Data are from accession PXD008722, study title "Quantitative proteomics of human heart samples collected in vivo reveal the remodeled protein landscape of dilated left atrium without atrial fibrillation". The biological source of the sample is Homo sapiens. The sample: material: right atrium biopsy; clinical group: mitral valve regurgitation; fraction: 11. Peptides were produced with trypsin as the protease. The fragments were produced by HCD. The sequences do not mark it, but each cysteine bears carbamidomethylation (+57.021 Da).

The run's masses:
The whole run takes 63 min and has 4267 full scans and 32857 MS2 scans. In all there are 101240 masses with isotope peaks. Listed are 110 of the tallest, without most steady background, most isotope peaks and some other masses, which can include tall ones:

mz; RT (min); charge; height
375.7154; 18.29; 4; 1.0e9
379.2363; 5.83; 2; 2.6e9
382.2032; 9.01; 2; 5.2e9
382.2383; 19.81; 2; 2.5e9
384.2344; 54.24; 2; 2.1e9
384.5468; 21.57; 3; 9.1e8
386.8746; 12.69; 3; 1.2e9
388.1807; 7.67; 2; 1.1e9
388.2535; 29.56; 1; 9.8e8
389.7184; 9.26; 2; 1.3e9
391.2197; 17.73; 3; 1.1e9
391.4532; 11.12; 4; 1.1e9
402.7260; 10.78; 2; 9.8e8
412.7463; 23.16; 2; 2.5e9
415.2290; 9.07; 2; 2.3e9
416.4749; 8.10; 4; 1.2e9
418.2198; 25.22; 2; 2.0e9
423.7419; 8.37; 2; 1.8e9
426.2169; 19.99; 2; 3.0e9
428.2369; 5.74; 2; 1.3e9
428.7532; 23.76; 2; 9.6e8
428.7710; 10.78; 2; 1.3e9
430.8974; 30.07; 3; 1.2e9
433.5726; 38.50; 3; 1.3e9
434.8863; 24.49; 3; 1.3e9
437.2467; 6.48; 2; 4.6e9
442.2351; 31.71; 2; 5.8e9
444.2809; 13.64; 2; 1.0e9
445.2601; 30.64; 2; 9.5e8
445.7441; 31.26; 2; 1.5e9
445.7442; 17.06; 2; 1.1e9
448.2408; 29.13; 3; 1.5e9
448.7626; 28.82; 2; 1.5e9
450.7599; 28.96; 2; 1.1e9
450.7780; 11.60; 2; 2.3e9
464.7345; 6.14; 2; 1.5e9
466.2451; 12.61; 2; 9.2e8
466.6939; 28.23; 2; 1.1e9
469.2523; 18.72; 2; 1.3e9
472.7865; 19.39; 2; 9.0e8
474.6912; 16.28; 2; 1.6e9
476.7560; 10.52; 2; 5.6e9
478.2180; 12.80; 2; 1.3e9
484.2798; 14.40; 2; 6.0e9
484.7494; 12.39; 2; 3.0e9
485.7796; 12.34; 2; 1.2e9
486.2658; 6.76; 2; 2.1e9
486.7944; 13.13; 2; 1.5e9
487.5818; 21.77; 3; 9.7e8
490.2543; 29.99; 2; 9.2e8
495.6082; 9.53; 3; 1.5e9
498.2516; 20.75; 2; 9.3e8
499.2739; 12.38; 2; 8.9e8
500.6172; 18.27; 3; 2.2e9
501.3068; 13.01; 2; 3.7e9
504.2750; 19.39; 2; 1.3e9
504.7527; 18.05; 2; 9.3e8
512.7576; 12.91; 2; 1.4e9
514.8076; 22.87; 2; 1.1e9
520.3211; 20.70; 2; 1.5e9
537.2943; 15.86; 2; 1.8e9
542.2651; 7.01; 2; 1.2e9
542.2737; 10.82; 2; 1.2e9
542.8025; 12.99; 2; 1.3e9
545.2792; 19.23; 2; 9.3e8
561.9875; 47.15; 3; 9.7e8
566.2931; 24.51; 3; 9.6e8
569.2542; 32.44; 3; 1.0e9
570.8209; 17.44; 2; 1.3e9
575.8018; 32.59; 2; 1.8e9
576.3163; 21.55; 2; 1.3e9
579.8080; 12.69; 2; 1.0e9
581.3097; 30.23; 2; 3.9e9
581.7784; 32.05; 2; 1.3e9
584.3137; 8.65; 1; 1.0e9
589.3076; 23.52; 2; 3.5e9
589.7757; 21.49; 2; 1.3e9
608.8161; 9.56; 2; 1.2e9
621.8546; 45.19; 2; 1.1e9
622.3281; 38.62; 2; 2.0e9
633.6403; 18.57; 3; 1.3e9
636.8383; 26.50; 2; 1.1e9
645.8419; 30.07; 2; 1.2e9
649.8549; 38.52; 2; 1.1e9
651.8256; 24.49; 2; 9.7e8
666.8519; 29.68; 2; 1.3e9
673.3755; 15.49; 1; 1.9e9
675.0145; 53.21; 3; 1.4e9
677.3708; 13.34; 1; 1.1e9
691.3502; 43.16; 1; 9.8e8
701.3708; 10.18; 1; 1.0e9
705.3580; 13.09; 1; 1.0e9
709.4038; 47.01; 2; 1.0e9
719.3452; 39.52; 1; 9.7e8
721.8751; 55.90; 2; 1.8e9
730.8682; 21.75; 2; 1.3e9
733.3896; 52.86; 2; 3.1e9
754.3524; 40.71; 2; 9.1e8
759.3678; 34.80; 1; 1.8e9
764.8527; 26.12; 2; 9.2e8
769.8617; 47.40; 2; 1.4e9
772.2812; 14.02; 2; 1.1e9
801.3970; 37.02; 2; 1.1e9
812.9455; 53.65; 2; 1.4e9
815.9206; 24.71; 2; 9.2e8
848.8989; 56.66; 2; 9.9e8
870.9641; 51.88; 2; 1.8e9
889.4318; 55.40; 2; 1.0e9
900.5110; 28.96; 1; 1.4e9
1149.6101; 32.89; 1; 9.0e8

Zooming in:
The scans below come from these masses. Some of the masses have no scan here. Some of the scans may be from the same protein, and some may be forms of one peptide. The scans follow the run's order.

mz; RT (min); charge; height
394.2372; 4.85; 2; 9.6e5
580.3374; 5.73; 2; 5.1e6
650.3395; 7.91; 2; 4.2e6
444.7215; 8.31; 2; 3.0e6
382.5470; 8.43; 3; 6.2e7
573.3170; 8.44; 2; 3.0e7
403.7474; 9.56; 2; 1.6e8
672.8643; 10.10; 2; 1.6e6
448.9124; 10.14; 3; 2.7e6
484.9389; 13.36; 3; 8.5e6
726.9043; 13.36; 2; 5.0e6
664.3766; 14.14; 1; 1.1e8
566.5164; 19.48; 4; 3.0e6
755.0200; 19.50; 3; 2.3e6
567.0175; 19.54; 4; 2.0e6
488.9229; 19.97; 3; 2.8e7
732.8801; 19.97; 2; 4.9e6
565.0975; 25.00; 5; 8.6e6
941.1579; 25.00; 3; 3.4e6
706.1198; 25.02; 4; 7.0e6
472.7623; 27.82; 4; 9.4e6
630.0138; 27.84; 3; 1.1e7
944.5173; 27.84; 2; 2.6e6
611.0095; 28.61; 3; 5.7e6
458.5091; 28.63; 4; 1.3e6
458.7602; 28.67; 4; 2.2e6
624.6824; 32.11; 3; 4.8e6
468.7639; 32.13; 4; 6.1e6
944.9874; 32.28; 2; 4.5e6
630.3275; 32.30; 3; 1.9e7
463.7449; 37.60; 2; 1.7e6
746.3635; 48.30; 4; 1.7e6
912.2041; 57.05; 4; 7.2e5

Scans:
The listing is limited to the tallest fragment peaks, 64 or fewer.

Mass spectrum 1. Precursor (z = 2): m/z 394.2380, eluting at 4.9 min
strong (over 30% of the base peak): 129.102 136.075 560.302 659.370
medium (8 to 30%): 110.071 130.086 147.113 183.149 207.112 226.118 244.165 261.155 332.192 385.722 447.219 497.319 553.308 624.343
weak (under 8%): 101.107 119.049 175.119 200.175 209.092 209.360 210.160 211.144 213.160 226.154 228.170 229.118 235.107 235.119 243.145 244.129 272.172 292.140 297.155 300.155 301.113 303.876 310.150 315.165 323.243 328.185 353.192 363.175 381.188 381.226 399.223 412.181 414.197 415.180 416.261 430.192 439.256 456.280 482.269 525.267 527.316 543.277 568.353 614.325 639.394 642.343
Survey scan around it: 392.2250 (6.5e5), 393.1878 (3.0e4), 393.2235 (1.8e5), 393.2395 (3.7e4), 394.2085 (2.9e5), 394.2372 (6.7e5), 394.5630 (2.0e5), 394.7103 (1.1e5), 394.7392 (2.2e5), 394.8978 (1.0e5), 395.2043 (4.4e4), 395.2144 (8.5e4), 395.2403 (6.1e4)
Assignment: KVLDANK (secure, 99%)
From: Cytosolic iron-sulfur assembly component 3 (CIAO3, Q9H6Q4)
Explained peaks: a1 101.107 | y1-H2O 129.102 | y1-NH3 130.086 | y1 147.113 | a2 200.175 | b2-H2O 210.160 | b2-NH3 211.144 | b2 228.170 | y2-H2O 243.145 | y2-NH3 244.129 | y2 261.155 | internal LDA 300.155 | internal DAN 301.113 | y3-NH3 315.165 | b3-H2O 323.243 | internal VLD 328.185 | y3 332.192 | prec-NH3^2 385.722 | internal VLDA 399.223 | internal LDAN 414.197 | y4-NH3 430.192 | b4-NH3 439.256 | y4 447.219 | b4 456.280 | b5 527.316 | y5-NH3 543.277 | y5 560.302 | y6-NH3 642.343 | y6 659.370

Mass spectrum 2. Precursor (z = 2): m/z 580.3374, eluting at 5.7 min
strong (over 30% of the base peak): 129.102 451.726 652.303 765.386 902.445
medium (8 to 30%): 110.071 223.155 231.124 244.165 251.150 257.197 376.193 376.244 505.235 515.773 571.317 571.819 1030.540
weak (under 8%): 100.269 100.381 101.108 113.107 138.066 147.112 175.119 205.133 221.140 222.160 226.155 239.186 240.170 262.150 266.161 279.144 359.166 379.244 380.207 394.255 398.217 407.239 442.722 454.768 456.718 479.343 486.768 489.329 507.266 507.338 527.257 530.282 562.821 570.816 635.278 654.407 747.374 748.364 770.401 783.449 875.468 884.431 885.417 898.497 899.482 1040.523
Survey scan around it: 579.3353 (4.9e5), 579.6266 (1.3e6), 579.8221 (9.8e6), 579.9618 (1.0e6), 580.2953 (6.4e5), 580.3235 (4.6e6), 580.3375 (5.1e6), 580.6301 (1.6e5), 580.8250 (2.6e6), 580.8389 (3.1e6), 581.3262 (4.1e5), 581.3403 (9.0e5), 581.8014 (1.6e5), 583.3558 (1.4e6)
Assignment: QSTKETLKPK (uncertain, 60%)
From: Ankyrin-3 (ANK3, Q12955), if the peptide is right
Explained peaks: imm(K) 101.108 | y1-H2O 129.102 | y1 147.112 | y2-H2O 226.155 | y2 244.165 | prec-NH3^2 571.819 | b7-H2O 770.401 | b8-H2O 898.497 | b8-NH3 899.482

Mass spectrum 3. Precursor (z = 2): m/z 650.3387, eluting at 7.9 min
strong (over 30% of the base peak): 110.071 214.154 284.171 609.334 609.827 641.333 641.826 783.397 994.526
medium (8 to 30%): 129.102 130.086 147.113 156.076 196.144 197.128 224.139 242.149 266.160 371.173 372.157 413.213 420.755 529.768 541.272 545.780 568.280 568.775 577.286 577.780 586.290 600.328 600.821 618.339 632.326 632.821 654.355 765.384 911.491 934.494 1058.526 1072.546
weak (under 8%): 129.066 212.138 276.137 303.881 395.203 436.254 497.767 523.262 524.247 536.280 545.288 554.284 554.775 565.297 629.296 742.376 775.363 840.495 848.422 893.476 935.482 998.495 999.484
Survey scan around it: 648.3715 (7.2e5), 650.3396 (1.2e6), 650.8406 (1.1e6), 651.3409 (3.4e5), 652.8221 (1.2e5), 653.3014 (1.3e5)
Assignment: QIM(ox)KEIQEHK (secure, 99%)
From: Septin-7 (SEPTIN7, Q16181)
Explained peaks: imm(H) 110.071 | y1-H2O 129.102 | y1-NH3 130.086 | y1 147.113 | a2 214.154 | b2-H2O 224.139 | b2 242.149 | y2-H2O 266.160 | internal M(ox)K 276.137 | y2 284.171 | b3-H2O 371.173 | b3-NH3 372.157 | y3-H2O 395.203 | y3 413.213 | y8-CH4SO^2 497.767 | y4-H2O 523.262 | y4-NH3 524.247 | y8^2 529.768 | y4 541.272 | b9-H2O^2 568.280 | b9-NH3^2 568.775 | b9^2 577.286 | prec-CH4SO^2 618.339 | b5-NH3 629.296 | prec-H2O^2 641.333 | prec-NH3^2 641.826 | y5 654.355 | b6-NH3 742.376 | y6-H2O 765.384 | y6 783.397 | y7-H2O 893.476 | y7 911.491 | y8-CH4SO 994.526 | b8-H2O 998.495 | b8-NH3 999.484 | y8 1058.526

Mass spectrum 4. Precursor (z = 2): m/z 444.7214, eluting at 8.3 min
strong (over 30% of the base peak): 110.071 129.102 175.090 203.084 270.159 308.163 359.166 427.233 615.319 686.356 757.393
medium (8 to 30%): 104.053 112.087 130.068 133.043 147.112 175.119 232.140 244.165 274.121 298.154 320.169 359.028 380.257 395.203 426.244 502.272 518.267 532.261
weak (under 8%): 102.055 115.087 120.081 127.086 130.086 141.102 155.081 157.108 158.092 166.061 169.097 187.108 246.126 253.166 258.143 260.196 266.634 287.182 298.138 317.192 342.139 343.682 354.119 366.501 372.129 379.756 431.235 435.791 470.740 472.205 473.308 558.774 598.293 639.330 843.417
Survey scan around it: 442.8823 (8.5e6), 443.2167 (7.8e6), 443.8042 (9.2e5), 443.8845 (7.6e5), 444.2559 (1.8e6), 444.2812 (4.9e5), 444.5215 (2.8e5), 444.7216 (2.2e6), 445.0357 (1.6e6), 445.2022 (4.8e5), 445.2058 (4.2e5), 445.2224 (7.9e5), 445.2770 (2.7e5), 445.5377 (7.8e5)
Assignment: MAAPSQQR (secure, 99%)
From: Cytosolic iron-sulfur assembly component 3 (CIAO3, Q9H6Q4)
Explained peaks: imm(M) 104.053 | imm(R-NH3) 112.087 | internal AP-CO 141.102 | y1-H2O 157.108 | y1-NH3 158.092 | internal AP 169.097 | a2 175.090 | y1 175.119 | b2 203.084 | a3 246.126 | b3 274.121 | y5^2 308.163 | y6^2 343.682 | y3 431.235 | y4 518.267 | y5-NH3 598.293 | y5 615.319 | y6 686.356 | y7 757.393

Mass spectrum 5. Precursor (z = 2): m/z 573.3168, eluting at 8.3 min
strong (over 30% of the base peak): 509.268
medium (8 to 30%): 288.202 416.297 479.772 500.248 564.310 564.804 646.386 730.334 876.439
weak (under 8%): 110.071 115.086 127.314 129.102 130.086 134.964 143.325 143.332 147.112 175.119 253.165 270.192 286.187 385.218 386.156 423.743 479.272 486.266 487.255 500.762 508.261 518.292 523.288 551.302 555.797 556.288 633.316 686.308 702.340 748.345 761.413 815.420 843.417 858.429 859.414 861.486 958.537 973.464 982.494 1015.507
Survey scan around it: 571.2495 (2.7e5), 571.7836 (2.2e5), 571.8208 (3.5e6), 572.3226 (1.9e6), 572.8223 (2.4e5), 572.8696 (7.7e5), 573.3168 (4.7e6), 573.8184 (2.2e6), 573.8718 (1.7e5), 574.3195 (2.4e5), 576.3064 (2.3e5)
Assignment: LRDDTELRK (secure, 99%)
From: Fumarylacetoacetase (FAH, P16930)
Explained peaks: y1-H2O 129.102 | y1-NH3 130.086 | y1 147.112 | b2-NH3 253.165 | b2 270.192 | y2-NH3 286.187 | b3 385.218 | y3 416.297 | b4 500.248 | y8-NH3^2 508.261 | prec-H2O^2 564.310 | prec-NH3^2 564.804 | y5 646.386 | a6 702.340 | b6 730.334 | y6 761.413 | a7 815.420 | b7 843.417 | y7-H2O 858.429 | y7-NH3 859.414 | y7 876.439 | b8-NH3 982.494 | y8-NH3 1015.507

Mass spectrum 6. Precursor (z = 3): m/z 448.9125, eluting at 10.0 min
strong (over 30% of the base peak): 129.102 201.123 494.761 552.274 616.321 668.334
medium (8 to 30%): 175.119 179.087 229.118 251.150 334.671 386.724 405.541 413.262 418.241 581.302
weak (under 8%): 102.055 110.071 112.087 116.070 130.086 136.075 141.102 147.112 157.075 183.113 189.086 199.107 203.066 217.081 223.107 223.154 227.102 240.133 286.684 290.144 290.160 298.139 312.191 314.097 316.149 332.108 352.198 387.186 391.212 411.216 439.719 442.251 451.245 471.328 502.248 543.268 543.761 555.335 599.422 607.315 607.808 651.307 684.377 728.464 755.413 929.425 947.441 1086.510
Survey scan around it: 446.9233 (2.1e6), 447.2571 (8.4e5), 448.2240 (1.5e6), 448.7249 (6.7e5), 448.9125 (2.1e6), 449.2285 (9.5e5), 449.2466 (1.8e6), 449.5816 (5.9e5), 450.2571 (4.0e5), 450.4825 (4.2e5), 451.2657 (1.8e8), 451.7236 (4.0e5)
Assignment: LKDSEAELQRR (secure, 99%)
From: Septin-7 (SEPTIN7, Q16181)
Explained peaks: imm(E) 102.055 | imm(R-NH3) 112.087 | y1 175.119 | y4^2 286.684 | internal DSE-H2O 314.097 | internal DSE 332.108 | y6^2 386.724 | b7^2 387.186 | y10^3 411.216 | y3-NH3 442.251 | y7^2 451.245 | y8^2 494.761 | y9-H2O^2 543.268 | y9-NH3^2 543.761 | y9^2 552.274 | y4-NH3 555.335 | y10-H2O^2 607.315 | y10-NH3^2 607.808 | y10^2 616.321 | y5-NH3 684.377 | y6-NH3 755.413 | y9-NH3 1086.510

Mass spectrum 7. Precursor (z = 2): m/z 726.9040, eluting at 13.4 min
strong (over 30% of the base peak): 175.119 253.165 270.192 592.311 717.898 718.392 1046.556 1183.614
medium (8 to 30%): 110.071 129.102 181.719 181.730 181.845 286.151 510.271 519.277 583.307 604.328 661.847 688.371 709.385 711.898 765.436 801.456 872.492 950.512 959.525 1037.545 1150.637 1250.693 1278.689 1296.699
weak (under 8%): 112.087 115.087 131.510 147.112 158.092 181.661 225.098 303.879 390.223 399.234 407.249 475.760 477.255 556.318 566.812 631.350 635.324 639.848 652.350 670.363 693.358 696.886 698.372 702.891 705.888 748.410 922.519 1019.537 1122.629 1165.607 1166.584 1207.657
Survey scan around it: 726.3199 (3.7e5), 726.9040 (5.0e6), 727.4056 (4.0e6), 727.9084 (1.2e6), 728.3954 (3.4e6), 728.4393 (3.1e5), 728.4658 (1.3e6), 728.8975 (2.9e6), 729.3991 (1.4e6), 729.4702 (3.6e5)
Assignment: LRHSSALGGASLGAR (secure, 99%)
From: N-acetyl-D-glucosamine kinase (NAGK, Q9UJ70)
Explained peaks: imm(H) 110.071 | imm(R-NH3) 112.087 | y1-NH3 158.092 | y1 175.119 | internal HS 225.098 | b2-NH3 253.165 | b2 270.192 | y3-NH3 286.151 | b3-NH3 390.223 | y4-NH3 399.234 | b3 407.249 | b10^2 475.760 | b4-NH3 477.255 | b11-H2O^2 510.271 | b11^2 519.277 | y6-H2O 556.318 | b12-H2O^2 566.812 | y13-H2O^2 583.307 | y13^2 592.311 | b13^2 604.328 | y7 631.350 | b6-NH3 635.324 | b14^2 639.848 | b6 652.350 | y14-NH3^2 661.847 | y14^2 670.363 | y8 688.371 | prec-H2O^2 717.898 | prec-NH3^2 718.392 | b7-NH3 748.410 | b7 765.436 | y9 801.456 | y10 872.492 | a10 922.519 | b10 950.512 | y11 959.525 | b11-H2O 1019.537 | b11 1037.545 | y12 1046.556 | a12 1122.629 | b12 1150.637 | y13-H2O 1165.607 | y13-NH3 1166.584 | y13 1183.614 | b13 1207.657 | a14 1250.693 | b14 1278.689

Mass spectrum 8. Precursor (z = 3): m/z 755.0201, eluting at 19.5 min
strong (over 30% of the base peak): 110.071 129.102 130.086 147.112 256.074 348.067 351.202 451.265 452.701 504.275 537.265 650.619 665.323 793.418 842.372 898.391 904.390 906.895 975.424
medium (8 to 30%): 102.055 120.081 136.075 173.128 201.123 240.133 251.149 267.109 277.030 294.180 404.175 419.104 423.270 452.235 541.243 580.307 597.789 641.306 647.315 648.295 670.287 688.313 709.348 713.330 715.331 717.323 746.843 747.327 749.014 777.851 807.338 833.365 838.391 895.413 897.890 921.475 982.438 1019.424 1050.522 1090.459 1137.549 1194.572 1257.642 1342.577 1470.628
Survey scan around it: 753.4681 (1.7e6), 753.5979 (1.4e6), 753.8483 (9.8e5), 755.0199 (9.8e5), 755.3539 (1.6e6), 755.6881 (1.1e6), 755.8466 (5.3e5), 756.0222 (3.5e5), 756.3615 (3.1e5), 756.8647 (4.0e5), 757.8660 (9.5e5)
Assignment: LSLHEEEGSSGSEQKQGEGFK (secure, 99%)
From: Ankyrin-3 (ANK3, Q12955)
Explained peaks: imm(E) 102.055 | imm(H) 110.071 | imm(F) 120.081 | y1-H2O 129.102 | y1-NH3 130.086 | y1 147.112 | a2 173.128 | b2 201.123 | internal LH 251.149 | internal HE 267.109 | y2 294.180 | y3 351.202 | a4 423.270 | b4 451.265 | y8-H2O^2 452.235 | y5 537.265 | b5 580.307 | y11^2 597.789 | y12^2 641.306 | y6-H2O 647.315 | y6-NH3 648.295 | y18^3 650.619 | y6 665.323 | y19^3 688.313 | b6 709.348 | y14^2 713.330 | y20^3 717.323 | prec-H2O^3 749.014 | y15^2 777.851 | y7 793.418 | y16-H2O^2 833.365 | b7 838.391 | y16^2 842.372 | b8 895.413 | y17-H2O^2 897.890 | y17-H2O^2 M+1 898.391 | y17^2 906.895 | y8 921.475 | y18^2 975.424 | b9 982.438 | y9 1050.522 | y10 1137.549 | y11 1194.572 | b13 1342.577 | b14 1470.628

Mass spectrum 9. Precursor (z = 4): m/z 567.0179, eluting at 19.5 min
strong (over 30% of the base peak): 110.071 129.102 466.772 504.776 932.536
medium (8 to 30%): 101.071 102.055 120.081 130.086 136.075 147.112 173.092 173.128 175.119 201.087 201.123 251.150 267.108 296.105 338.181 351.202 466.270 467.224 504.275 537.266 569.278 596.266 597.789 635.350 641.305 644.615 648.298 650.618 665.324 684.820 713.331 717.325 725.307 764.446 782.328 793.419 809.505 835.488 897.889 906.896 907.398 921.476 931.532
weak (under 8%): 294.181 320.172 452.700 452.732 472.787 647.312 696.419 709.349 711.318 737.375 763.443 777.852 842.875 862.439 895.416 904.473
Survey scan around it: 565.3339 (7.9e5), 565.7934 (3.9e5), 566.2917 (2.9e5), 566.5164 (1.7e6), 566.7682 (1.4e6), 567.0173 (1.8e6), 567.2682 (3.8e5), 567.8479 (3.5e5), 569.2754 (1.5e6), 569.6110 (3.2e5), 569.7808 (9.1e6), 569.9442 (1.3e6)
Assignment: LSLHEEEGSSGSEQKQGEGFK as its M+2 isotope (secure, 99%)
From: Ankyrin-3 (ANK3, Q12955)
Explained peaks: imm(Q) 101.071 | imm(E) 102.055 | imm(H) 110.071 | imm(F) 120.081 | y1-H2O 129.102 | y1-NH3 130.086 | y1 147.112 | a2 173.128 | b2 201.123 | internal LH 251.150 | internal HE 267.108 | y2 294.181 | internal SLH-H2O 320.172 | internal SLH 338.181 | y3 351.202 | y8-NH3^2 452.732 | internal SLHE 467.224 | y5 537.266 | y10^2 569.278 | y11^2 597.789 | y12^2 641.305 | y6-H2O 647.312 | y6-NH3 648.298 | y18^3 650.618 | y6 665.324 | y13^2 684.820 | b6 709.349 | y14^2 713.331 | y20^3 717.325 | y15^2 777.852 | y7 793.419 | b8 895.416 | y17-H2O^2 897.889 | y17^2 906.896 | y17^2 M+1 907.398 | y8 921.476

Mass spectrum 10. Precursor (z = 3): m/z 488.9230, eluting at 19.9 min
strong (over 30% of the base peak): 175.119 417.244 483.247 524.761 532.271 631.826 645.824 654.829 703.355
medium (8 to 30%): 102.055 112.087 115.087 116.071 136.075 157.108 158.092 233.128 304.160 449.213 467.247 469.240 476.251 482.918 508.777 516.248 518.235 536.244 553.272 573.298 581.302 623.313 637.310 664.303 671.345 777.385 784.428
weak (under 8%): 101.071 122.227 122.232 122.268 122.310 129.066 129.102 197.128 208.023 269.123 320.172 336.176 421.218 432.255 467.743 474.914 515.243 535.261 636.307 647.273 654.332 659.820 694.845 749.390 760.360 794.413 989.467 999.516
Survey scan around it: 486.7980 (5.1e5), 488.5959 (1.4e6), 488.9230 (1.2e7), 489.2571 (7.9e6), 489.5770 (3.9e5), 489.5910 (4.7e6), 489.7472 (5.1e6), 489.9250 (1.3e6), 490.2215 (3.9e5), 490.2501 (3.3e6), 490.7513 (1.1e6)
Assignment: RYESQLRDLER (secure, 99%)
From: Prefoldin subunit 6 (PFDN6, O15212)
Explained peaks: imm(Q) 101.071 | imm(E) 102.055 | imm(R-NH3) 112.087 | imm(Y) 136.075 | y1-H2O 157.108 | y1-NH3 158.092 | y1 175.119 | y2 304.160 | b2 320.172 | y5-NH3^2 336.176 | y3 417.244 | a3 421.218 | b3 449.213 | b7^2 467.247 | prec-H2O^3 482.918 | prec-NH3^3 483.247 | y8^2 508.777 | y4-NH3 515.243 | b8-NH3^2 516.248 | b4-H2O 518.235 | b8^2 524.761 | y4 532.271 | b4 536.244 | y9^2 573.298 | b9^2 581.302 | a5 636.307 | b10-NH3^2 637.310 | b10^2 645.824 | b5-NH3 647.273 | y10^2 654.829 | b5 664.303 | y5-NH3 671.345 | a6 749.390 | b6-NH3 760.360 | b6 777.385 | y6-NH3 784.428 | y8-NH3 999.516

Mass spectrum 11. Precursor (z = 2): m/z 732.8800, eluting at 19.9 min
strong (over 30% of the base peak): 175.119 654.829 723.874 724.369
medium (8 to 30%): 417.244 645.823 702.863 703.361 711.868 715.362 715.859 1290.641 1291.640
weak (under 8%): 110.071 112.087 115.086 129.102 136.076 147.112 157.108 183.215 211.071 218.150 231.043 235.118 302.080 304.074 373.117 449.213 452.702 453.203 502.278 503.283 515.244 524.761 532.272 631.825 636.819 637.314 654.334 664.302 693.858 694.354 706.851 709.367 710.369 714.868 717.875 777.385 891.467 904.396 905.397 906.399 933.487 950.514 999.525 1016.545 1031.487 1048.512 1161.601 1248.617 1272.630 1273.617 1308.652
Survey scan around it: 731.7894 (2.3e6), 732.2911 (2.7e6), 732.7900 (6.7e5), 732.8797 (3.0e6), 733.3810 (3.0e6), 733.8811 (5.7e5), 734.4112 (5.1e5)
The same neutral mass as scan 10, in a different charge state and at about the same time. Shared peaks include that scan's b5, b6, b8^2, b10^2, y1, y3, y4 and y10^2.
Assignment: RYESQLRDLER (secure, 99%)
From: Prefoldin subunit 6 (PFDN6, O15212)
Explained peaks: imm(R-NH3) 112.087 | imm(Y) 136.076 | y1-H2O 157.108 | y1 175.119 | y3 417.244 | b3 449.213 | y4-NH3 515.244 | b8^2 524.761 | y4 532.272 | b10-H2O^2 636.819 | b10-NH3^2 637.314 | b10^2 645.823 | y10^2 654.829 | b5 664.302 | prec-H2O^2 723.874 | prec-NH3^2 724.369 | b6 777.385 | b7 933.487 | y8-NH3 999.525 | y8 1016.545 | b8-NH3 1031.487 | b8 1048.512 | b9 1161.601 | b10-H2O 1272.630 | b10-NH3 1273.617 | b10 1290.641 | b10 M+1 1291.640 | y10 1308.652

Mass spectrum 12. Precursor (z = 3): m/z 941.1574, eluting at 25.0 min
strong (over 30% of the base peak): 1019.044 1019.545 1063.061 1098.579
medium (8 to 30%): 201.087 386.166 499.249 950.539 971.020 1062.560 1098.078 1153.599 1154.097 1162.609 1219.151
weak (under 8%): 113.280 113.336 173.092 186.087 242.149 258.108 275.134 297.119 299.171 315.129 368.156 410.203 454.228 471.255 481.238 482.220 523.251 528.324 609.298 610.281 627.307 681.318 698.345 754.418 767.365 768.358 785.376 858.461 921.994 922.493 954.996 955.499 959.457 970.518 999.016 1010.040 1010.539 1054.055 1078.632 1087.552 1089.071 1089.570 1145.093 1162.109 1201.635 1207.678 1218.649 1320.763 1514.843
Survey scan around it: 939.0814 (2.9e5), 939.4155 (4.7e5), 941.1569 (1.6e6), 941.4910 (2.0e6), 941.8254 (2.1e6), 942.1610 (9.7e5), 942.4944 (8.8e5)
Assignment: AEGQLQASPPGAAEGHLEKPVPEPQRK (secure, 99%)
From: Isoform 2 of NADH dehydrogenase [ubiquinone] flavoprotein 3, mitochondrial (NDUFV3, P56181-2)
Explained peaks: a2 173.092 | internal GQ 186.087 | b2 201.087 | internal QL 242.149 | b3 258.108 | internal EGQ-H2O 297.119 | internal GQL 299.171 | internal EGQ 315.129 | b4-H2O 368.156 | b4 386.166 | a5 471.255 | b5-H2O 481.238 | b5-NH3 482.220 | b5 499.249 | internal PPGAAE 523.251 | y4 528.324 | b6-H2O 609.298 | b6-NH3 610.281 | b6 627.307 | b7-NH3 681.318 | b7 698.345 | y6 754.418 | b8-H2O 767.365 | b8 785.376 | y17^2 921.994 | y17^2 M+1 922.493 | y8 950.539 | y18^2 970.518 | y18^2 M+1 971.020 | y19-H2O^2 1010.040 | y19-NH3^2 1010.539 | y19^2 1019.044 | y19^2 M+1 1019.545 | y20-NH3^2 1054.055 | y20^2 1062.560 | y20^2 M+1 1063.061 | y9 1078.632 | y21-H2O^2 1089.071 | y21-NH3^2 1089.570 | y21^2 1098.078 | y22-NH3^2 1153.599 | y22-NH3^2 M+1 1154.097 | y22^2 1162.109 | y10 1207.678 | y23^2 1218.649 | y11 1320.763 | y13 1514.843

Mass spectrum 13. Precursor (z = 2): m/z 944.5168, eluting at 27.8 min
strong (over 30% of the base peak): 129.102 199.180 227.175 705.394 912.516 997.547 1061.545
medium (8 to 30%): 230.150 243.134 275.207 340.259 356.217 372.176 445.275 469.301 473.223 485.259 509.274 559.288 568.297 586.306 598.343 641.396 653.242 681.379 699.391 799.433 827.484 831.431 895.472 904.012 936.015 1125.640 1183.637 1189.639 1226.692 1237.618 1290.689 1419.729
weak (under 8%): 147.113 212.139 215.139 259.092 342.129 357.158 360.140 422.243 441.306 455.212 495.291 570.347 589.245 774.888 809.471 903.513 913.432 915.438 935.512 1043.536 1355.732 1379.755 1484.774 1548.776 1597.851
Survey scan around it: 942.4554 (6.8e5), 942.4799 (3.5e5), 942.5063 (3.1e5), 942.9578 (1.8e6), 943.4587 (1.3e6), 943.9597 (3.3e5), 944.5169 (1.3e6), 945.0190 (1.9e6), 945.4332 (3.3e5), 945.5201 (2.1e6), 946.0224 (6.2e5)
Assignment: LIIEETKPCVPVSM(ox)KK (secure, 99%)
From: Ankyrin-3 (ANK3, Q12955)
Explained peaks: y1-H2O 129.102 | y1 147.113 | a2 199.180 | internal TK-H2O 212.139 | internal IE-CO 215.139 | b2 227.175 | internal TK 230.150 | internal IE 243.134 | internal EE 259.092 | y2 275.207 | b3 340.259 | internal EET-H2O 342.129 | internal IIE 356.217 | internal PCV 357.158 | internal EET 360.140 | internal IEE 372.176 | y3 422.243 | a4 441.306 | y4-CH4SO 445.275 | b4 469.301 | internal IEET 473.223 | internal IIEE 485.259 | y4 509.274 | internal PVSM(ox)K 559.288 | a5 570.347 | b5 598.343 | y6-CH4SO 641.396 | b6-H2O 681.379 | b6 699.391 | y6 705.394 | y13^2 774.888 | y14-CH4SO^2 799.433 | b7-H2O 809.471 | b7 827.484 | y14^2 831.431 | prec-CH4SO^2 912.516 | prec-H2O^2 935.512 | prec-H2O^2 M+1 936.015 | y9-CH4SO 997.547 | y9-H2O 1043.536 | y9 1061.545 | y10-CH4SO 1125.640 | b10 1183.637 | y10 1189.639 | y11-CH4SO 1226.692 | y11 1290.689 | y12-CH4SO 1355.732 | b12 1379.755 | y12 1419.729 | y13-CH4SO 1484.774 | y13 1548.776 | y14-CH4SO 1597.851

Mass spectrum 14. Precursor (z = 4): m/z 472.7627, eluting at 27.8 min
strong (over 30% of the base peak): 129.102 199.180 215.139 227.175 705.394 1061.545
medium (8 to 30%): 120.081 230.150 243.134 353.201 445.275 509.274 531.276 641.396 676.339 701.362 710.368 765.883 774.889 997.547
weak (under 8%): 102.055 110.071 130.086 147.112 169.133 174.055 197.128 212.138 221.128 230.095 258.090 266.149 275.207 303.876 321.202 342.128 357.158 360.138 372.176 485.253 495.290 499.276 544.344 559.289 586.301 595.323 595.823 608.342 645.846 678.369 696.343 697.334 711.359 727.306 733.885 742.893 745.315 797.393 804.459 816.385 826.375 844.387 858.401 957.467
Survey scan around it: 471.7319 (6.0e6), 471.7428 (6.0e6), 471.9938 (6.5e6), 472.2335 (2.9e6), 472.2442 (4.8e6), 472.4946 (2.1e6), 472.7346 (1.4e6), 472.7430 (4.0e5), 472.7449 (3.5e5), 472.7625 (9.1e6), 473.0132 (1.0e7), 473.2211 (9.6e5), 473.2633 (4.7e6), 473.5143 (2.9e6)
The same neutral mass as scan 13, at another charge and at about the same time. Shared peaks include that scan's b2, y1, y2, y4, y6, y9 and y13^2.
Assignment: LIIEETKPCVPVSM(ox)KK (secure, 99%)
From: Ankyrin-3 (ANK3, Q12955)
Explained peaks: imm(E) 102.055 | y1-H2O 129.102 | y1-NH3 130.086 | y1 147.112 | internal VP-CO 169.133 | internal VP 197.128 | a2 199.180 | internal TK-H2O 212.138 | internal IE-CO 215.139 | b2 227.175 | internal PC-CO 230.095 | internal TK 230.150 | internal IE 243.134 | internal PC 258.090 | y2 275.207 | y6-CH4SO^2 321.202 | internal EET-H2O 342.128 | y6^2 353.201 | internal PCV 357.158 | internal EET 360.138 | internal IEE 372.176 | y4-CH4SO 445.275 | internal KPCV 485.253 | y9-CH4SO^2 499.276 | y4 509.274 | y9^2 531.276 | y5-CH4SO 544.344 | internal PVSM(ox)K 559.289 | y10^2 595.323 | y10^2 M+1 595.823 | y5 608.342 | y6-CH4SO 641.396 | y11^2 645.846 | y12-CH4SO^2 678.369 | y12-H2O^2 701.362 | y6 705.394 | y12^2 710.368 | y13-CH4SO^2 742.893 | y13-H2O^2 765.883 | y13^2 774.889 | y7 804.459 | y9-CH4SO 997.547 | y9 1061.545

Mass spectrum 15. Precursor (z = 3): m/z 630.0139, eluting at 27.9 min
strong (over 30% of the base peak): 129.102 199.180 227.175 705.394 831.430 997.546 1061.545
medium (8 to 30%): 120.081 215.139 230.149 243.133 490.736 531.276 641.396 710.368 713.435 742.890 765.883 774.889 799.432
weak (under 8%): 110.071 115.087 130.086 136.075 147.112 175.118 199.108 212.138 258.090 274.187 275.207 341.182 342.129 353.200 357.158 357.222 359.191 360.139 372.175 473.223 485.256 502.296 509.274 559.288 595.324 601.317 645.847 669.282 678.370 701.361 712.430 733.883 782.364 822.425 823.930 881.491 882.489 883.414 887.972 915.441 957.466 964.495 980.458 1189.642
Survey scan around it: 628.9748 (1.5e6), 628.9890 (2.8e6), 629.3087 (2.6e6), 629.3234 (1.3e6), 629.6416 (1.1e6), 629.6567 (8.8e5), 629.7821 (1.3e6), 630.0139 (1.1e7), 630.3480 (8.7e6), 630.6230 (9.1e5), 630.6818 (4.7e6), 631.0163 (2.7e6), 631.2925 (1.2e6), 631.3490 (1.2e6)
The same neutral mass as scan 13, in a different charge state and at about the same time. The peaks in common include that scan's y1, y2, y4, y6, y9, y10, y13^2 and y14^2.
Assignment: LIIEETKPCVPVSM(ox)KK (secure, 99%)
From: Ankyrin-3 (ANK3, Q12955)
Explained peaks: y1-H2O 129.102 | y1-NH3 130.086 | y1 147.112 | a2 199.180 | internal TK-H2O 212.138 | internal IE-CO 215.139 | b2 227.175 | internal TK 230.149 | internal IE 243.133 | internal PC 258.090 | y2 275.207 | internal ETK-H2O 341.182 | internal EET-H2O 342.129 | y6^2 353.200 | internal PCV 357.158 | internal ETK 359.191 | internal EET 360.139 | internal IEE 372.175 | internal IEET 473.223 | internal IIEE 485.256 | y4 509.274 | y9^2 531.276 | internal PVSM(ox)K 559.288 | y10^2 595.324 | y6-CH4SO 641.396 | y11^2 645.847 | y12-CH4SO^2 678.370 | y12-H2O^2 701.361 | y6 705.394 | y12^2 710.368 | y13-CH4SO^2 742.890 | y13-H2O^2 765.883 | y13^2 774.889 | y14-CH4SO^2 799.432 | y14-H2O^2 822.425 | y14^2 831.430 | y15^2 887.972 | y8 964.495 | y9-CH4SO 997.546 | y9 1061.545 | y10 1189.642

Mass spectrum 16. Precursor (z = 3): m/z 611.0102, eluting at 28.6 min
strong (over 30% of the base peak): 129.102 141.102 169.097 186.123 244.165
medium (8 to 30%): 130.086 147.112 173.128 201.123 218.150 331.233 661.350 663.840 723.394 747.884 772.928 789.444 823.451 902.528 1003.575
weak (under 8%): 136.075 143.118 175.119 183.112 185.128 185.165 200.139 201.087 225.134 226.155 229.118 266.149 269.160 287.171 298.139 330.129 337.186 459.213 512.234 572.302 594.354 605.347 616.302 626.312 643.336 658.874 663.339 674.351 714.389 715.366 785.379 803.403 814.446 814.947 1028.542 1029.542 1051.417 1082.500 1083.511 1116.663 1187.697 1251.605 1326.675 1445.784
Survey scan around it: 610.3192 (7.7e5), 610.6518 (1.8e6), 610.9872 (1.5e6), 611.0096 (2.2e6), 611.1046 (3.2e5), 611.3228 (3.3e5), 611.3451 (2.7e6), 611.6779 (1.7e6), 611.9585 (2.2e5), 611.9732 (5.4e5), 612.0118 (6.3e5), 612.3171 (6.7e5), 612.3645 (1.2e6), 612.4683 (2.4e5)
Assignment: GKTVEEALTIKNTDIAK (secure, 99%)
From: Iron-sulfur cluster assembly enzyme ISCU (ISCU, Q9H1K1)
Explained peaks: y1-H2O 129.102 | y1-NH3 130.086 | y1 147.112 | b2-NH3 169.097 | internal AL 185.128 | b2 186.123 | y2-H2O 200.139 | internal EA 201.087 | y2-NH3 201.123 | y2 218.150 | internal VE 229.118 | b3-H2O 269.160 | b3 287.171 | internal EEA 330.129 | y3 331.233 | y11^2 594.354 | b6-H2O 626.312 | y6-H2O 643.336 | y12^2 658.874 | y6 661.350 | y13-H2O^2 714.389 | b7 715.366 | y13^2 723.394 | y14^2 772.928 | y7 789.444 | y15-H2O^2 814.446 | y15-H2O^2 M+1 814.947 | y15^2 823.451 | y8 902.528 | y9 1003.575 | y10 1116.663 | y11 1187.697 | y13 1445.784

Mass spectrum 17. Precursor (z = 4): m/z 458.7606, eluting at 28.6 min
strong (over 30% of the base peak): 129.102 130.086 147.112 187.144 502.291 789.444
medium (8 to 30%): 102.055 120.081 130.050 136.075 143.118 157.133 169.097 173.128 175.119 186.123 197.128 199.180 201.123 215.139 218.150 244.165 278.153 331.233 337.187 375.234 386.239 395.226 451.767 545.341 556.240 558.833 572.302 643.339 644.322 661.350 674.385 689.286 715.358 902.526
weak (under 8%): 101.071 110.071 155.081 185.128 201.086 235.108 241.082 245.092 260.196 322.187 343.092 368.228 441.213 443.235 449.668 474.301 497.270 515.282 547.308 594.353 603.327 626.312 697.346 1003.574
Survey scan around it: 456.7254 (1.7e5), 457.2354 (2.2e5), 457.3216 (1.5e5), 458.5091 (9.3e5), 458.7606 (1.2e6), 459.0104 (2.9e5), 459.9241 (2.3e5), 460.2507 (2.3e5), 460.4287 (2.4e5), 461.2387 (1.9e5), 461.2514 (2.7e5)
Assignment: GKTVEEALTIKNTDIAK as its M+1 isotope (secure, 99%)
From: Iron-sulfur cluster assembly enzyme ISCU (ISCU, Q9H1K1)
Explained peaks: imm(E) 102.055 | y1-H2O 129.102 | y1-NH3 130.086 | y1 147.112 | internal AL-CO 157.133 | b2-NH3 169.097 | internal AL 185.128 | b2 186.123 | internal LT-CO 187.144 | internal LT-H2O 197.128 | internal EA 201.086 | y2-NH3 201.123 | internal LT 215.139 | y2 218.150 | y3 331.233 | b4-H2O 368.228 | b4 386.239 | y7^2 395.226 | y8^2 451.767 | b5-H2O 497.270 | y9^2 502.291 | b5 515.282 | y5 547.308 | y10^2 558.833 | y11^2 594.353 | b6-H2O 626.312 | y6-H2O 643.339 | b6 644.322 | y6 661.350 | b7-H2O 697.346 | b7 715.358 | y7 789.444 | y8 902.526 | y9 1003.574

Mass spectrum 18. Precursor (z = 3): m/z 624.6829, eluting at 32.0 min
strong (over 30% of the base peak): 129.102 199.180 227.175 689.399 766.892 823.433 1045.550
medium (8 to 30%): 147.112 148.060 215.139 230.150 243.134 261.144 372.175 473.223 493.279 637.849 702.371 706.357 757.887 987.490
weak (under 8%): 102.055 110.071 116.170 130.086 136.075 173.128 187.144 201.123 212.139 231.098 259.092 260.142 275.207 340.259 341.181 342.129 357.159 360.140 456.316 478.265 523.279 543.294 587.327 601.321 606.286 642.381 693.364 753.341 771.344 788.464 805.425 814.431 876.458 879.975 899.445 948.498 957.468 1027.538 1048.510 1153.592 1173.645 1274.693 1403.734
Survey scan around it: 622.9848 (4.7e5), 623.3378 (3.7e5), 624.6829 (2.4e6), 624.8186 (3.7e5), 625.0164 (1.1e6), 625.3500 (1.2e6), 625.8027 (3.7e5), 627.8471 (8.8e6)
Relative to scan 13, the neutral mass is about 15.99 Da lighter. The peaks in common include scan 13's b2, b3, y1 and y2. Shifted by that mass: scan 13's y4 to 493.279, y6 to 689.399, y9 to 1045.550, y10 to 1173.645, y11 to 1274.693.
Assignment: LIIEETKPCVPVSMKK (secure, 99%)
From: Ankyrin-3 (ANK3, Q12955)
Explained peaks: imm(E) 102.055 | y1-H2O 129.102 | y1-NH3 130.086 | y1 147.112 | a2 199.180 | internal TK-H2O 212.139 | internal IE-CO 215.139 | b2 227.175 | internal TK 230.150 | internal ET 231.098 | internal IE 243.134 | internal EE 259.092 | internal MK 260.142 | y2 275.207 | b3 340.259 | internal EET-H2O 342.129 | internal PCV 357.159 | internal EET 360.140 | internal IEE 372.175 | internal IEET 473.223 | y4 493.279 | y9^2 523.279 | internal PVSMK 543.294 | y10^2 587.327 | y11^2 637.849 | y6 689.399 | y12-H2O^2 693.364 | y12^2 702.371 | y13-H2O^2 757.887 | y13^2 766.892 | y7 788.464 | y14-H2O^2 814.431 | y14^2 823.433 | y15^2 879.975 | y8 948.498 | y9-H2O 1027.538 | y9 1045.550 | y10 1173.645 | y11 1274.693 | y12 1403.734

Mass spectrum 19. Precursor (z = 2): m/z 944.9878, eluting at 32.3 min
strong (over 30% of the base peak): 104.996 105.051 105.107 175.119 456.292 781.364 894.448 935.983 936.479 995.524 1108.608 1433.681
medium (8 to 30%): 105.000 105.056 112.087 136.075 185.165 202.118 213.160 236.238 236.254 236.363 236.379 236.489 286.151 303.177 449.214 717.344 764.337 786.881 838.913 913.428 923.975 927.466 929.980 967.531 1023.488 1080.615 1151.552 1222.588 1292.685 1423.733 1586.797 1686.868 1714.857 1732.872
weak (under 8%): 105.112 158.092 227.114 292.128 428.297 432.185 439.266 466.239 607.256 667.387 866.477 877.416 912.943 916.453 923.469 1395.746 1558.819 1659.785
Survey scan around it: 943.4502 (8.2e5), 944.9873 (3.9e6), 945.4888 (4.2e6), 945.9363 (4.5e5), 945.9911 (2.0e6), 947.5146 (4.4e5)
Assignment: VLSRPNAQELPSMYQR (secure, 99%)
From: Prohibitin-2 (PHB2, Q99623)
Explained peaks: imm(R-NH3) 112.087 | imm(Y) 136.075 | y1-NH3 158.092 | y1 175.119 | a2 185.165 | b2 213.160 | y2-NH3 286.151 | internal YQ 292.128 | y2 303.177 | a4 428.297 | b4-NH3 439.266 | y3-NH3 449.214 | b4 456.292 | y3 466.239 | internal PSMYQ 607.256 | b6 667.387 | y12^2 717.344 | y6-NH3 764.337 | y6 781.364 | y13-NH3^2 786.881 | y14^2 838.913 | b8 866.477 | y7-NH3 877.416 | y7 894.448 | prec-H2O^2 935.983 | prec-NH3^2 936.479 | a9 967.531 | b9 995.524 | y8 1023.488 | a10 1080.615 | b10 1108.608 | y9 1151.552 | y10 1222.588 | b12 1292.685 | a13 1395.746 | b13 1423.733 | y12 1433.681 | b14 1586.797 | y14-NH3 1659.785 | a15 1686.868 | b15 1714.857

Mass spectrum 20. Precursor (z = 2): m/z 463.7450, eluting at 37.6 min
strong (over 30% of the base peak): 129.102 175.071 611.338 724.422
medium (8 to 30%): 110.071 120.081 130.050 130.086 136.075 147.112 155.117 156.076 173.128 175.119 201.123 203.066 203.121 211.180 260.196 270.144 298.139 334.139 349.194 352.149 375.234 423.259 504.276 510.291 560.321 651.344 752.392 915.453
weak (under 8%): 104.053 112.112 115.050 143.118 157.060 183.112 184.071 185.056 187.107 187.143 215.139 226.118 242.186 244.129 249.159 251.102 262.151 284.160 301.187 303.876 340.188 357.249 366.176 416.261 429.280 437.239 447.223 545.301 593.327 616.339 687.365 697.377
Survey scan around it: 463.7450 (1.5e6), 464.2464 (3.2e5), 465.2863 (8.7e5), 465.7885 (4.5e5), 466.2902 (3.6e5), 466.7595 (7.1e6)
Assignment: DSITSYLK (secure, 99%)
From: Ankyrin-3 (ANK3, Q12955)
Explained peaks: y1-H2O 129.102 | y1-NH3 130.086 | imm(Y) 136.075 | y1 147.112 | internal SI-CO 173.128 | a2 175.071 | internal SI-H2O 183.112 | b2-H2O 185.056 | internal IT-CO 187.143 | internal SI 201.123 | b2 203.066 | internal IT 215.139 | y2-H2O 242.186 | internal SY 251.102 | y2 260.196 | b3-H2O 298.139 | internal TSY-H2O 334.139 | internal TSY 352.149 | y3 423.259 | y4 510.291 | y5-H2O 593.327 | y5 611.338 | y6 724.422

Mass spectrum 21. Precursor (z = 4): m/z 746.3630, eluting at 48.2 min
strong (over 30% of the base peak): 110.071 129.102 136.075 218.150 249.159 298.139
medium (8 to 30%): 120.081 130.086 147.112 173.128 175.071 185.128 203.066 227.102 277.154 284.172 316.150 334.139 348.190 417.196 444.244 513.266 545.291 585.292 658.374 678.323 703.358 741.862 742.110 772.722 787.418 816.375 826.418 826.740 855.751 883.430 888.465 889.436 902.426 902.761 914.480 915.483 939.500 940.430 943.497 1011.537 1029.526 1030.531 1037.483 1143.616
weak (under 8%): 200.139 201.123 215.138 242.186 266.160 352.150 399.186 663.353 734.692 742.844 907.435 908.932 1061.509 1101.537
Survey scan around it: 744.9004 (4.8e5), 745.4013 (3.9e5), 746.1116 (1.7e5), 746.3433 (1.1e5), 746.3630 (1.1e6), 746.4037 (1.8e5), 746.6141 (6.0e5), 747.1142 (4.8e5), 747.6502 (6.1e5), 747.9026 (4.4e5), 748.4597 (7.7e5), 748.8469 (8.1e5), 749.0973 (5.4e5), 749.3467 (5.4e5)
Assignment: DSITSYLKGEAGKFEAN(deam)GSHTEITPEAK as its M+1 isotope (probable, 90%)
From: Ankyrin-3 (ANK3, Q12955)
Explained peaks: imm(H) 110.071 | imm(F) 120.081 | y1-H2O 129.102 | y1-NH3 130.086 | imm(Y) 136.075 | y1 147.112 | a2 175.071 | y2-H2O 200.139 | y2-NH3 201.123 | b2 203.066 | internal IT 215.138 | y2 218.150 | internal PE 227.102 | internal LK 242.186 | internal YL-CO 249.159 | internal YL 277.154 | b3-H2O 298.139 | b3 316.150 | internal TSY-H2O 334.139 | internal TSY 352.150 | b4-H2O 399.186 | b4 417.196 | y4 444.244 | y9^2 513.266 | y5 545.291 | y11^2 585.292 | y6 658.374 | y13^2 678.323 | y21^3 734.692 | prec-NH3^4 741.862 | prec-NH3^4 M+1 742.110 | y14^2 742.844 | y7 787.418 | y15^2 816.375 | y23^3 826.740 | y24^3 855.751 | y8 888.465 | y25^3 889.436 | y17^2 908.932 | y20^2 1037.483 | y21^2 1101.537

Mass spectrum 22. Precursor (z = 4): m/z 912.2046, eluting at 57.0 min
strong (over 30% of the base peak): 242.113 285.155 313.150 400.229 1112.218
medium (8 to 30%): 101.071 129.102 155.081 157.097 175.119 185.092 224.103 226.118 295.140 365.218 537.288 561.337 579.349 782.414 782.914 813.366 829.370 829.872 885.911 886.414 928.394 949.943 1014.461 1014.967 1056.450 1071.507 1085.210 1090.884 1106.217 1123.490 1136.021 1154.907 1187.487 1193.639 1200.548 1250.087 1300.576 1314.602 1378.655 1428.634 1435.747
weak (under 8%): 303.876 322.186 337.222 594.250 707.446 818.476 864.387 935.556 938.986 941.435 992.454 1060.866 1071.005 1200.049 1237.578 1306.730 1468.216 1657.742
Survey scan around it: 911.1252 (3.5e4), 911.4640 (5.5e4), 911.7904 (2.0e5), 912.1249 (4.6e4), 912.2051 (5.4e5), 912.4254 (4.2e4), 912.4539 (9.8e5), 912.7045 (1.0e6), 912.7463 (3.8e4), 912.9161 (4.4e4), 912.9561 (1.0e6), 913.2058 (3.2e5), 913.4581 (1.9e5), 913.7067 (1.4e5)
Assignment: SPGAPGPLTLKEVEELEQLTQQLMQDM(ox)EHPQR (secure, 99%)
From: Zyxin (ZYX, Q15942)
Explained peaks: imm(Q) 101.071 | internal PG 155.081 | a2 157.097 | y1 175.119 | b2 185.092 | b3-H2O 224.103 | internal PQ 226.118 | b3 242.113 | a4 285.155 | b4-H2O 295.140 | b4 313.150 | internal PGPL 365.218 | y3 400.229 | y4 537.288 | internal PGPLTL 579.349 | y9^2 594.250 | y6 813.366 | y13^2 829.370 | y13^2 M+1 829.872 | y14^2 885.911 | y14^2 M+1 886.414 | y7 928.394 | y15-NH3^2 941.435 | y15^2 949.943 | y8-CH4SO 992.454 | y16^2 1014.461 | y16^2 M+1 1014.967 | y8 1056.450 | y17^2 1071.005 | y17^2 M+1 1071.507 | y9-CH4SO 1123.490 | y9 1187.487 | y19^2 1200.049 | y19^2 M+1 1200.548 | y10 1300.576 | y11 1428.634 | y13 1657.742

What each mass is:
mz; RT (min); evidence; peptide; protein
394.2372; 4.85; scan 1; KVLDANK; CIAO3
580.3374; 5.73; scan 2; QSTKETLKPK (uncertain); ANK3, if the peptide is right
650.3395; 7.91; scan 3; QIM(ox)KEIQEHK; SEPTIN7
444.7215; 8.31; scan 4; MAAPSQQR; CIAO3
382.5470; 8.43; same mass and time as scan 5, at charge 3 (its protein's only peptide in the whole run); LRDDTELRK; FAH (rests on one peptide)
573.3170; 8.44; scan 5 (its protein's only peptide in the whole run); LRDDTELRK; FAH (rests on one peptide)
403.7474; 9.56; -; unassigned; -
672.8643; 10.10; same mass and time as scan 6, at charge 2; LKDSEAELQRR; SEPTIN7
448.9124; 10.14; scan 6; LKDSEAELQRR; SEPTIN7
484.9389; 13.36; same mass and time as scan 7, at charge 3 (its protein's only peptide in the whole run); LRHSSALGGASLGAR; NAGK (rests on one peptide)
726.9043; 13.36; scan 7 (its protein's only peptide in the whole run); LRHSSALGGASLGAR; NAGK (rests on one peptide)
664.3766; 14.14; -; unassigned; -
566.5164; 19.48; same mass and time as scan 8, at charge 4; LSLHEEEGSSGSEQKQGEGFK; ANK3
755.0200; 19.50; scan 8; LSLHEEEGSSGSEQKQGEGFK; ANK3
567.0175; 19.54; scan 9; LSLHEEEGSSGSEQKQGEGFK as its M+2 isotope; ANK3
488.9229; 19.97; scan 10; RYESQLRDLER; PFDN6
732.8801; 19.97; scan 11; RYESQLRDLER; PFDN6
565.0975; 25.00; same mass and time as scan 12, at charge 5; AEGQLQASPPGAAEGHLEKPVPEPQRK; NDUFV3
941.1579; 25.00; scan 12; AEGQLQASPPGAAEGHLEKPVPEPQRK; NDUFV3
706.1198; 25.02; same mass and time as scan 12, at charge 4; AEGQLQASPPGAAEGHLEKPVPEPQRK; NDUFV3
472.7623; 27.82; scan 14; LIIEETKPCVPVSM(ox)KK; ANK3
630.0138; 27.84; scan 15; LIIEETKPCVPVSM(ox)KK; ANK3
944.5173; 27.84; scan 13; LIIEETKPCVPVSM(ox)KK; ANK3
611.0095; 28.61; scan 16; GKTVEEALTIKNTDIAK; ISCU
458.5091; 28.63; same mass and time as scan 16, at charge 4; GKTVEEALTIKNTDIAK; ISCU
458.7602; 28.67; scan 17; GKTVEEALTIKNTDIAK as its M+1 isotope; ISCU
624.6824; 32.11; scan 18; LIIEETKPCVPVSMKK; ANK3
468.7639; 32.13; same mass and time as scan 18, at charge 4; LIIEETKPCVPVSMKK; ANK3
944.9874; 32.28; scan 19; VLSRPNAQELPSMYQR; PHB2
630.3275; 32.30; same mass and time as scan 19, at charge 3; VLSRPNAQELPSMYQR; PHB2
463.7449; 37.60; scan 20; DSITSYLK; ANK3
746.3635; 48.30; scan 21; DSITSYLKGEAGKFEAN(deam)GSHTEITPEAK as its M+1 isotope; ANK3
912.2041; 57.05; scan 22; SPGAPGPLTLKEVEELEQLTQQLMQDM(ox)EHPQR; ZYX

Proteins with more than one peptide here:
- Scans 1 and 4: 2 peptides of Cytosolic iron-sulfur assembly component 3 (CIAO3, Q9H6Q4). These scans cover residues 96-110 of its 476 residues.
- Scans 3 and 6: 2 peptides of Septin-7 (SEPTIN7, Q16181). These scans cover residues 210-219 and 372-382 of its 437 residues.
- Scans 8, 9, 13, 14, 15, 18, 20 and 21: 4 peptides of Ankyrin-3 (ANK3, Q12955). These scans cover residues 4235-4262, 4313-4328 and 4341-4361 of its 4377 residues. Scan 2 may belong here too.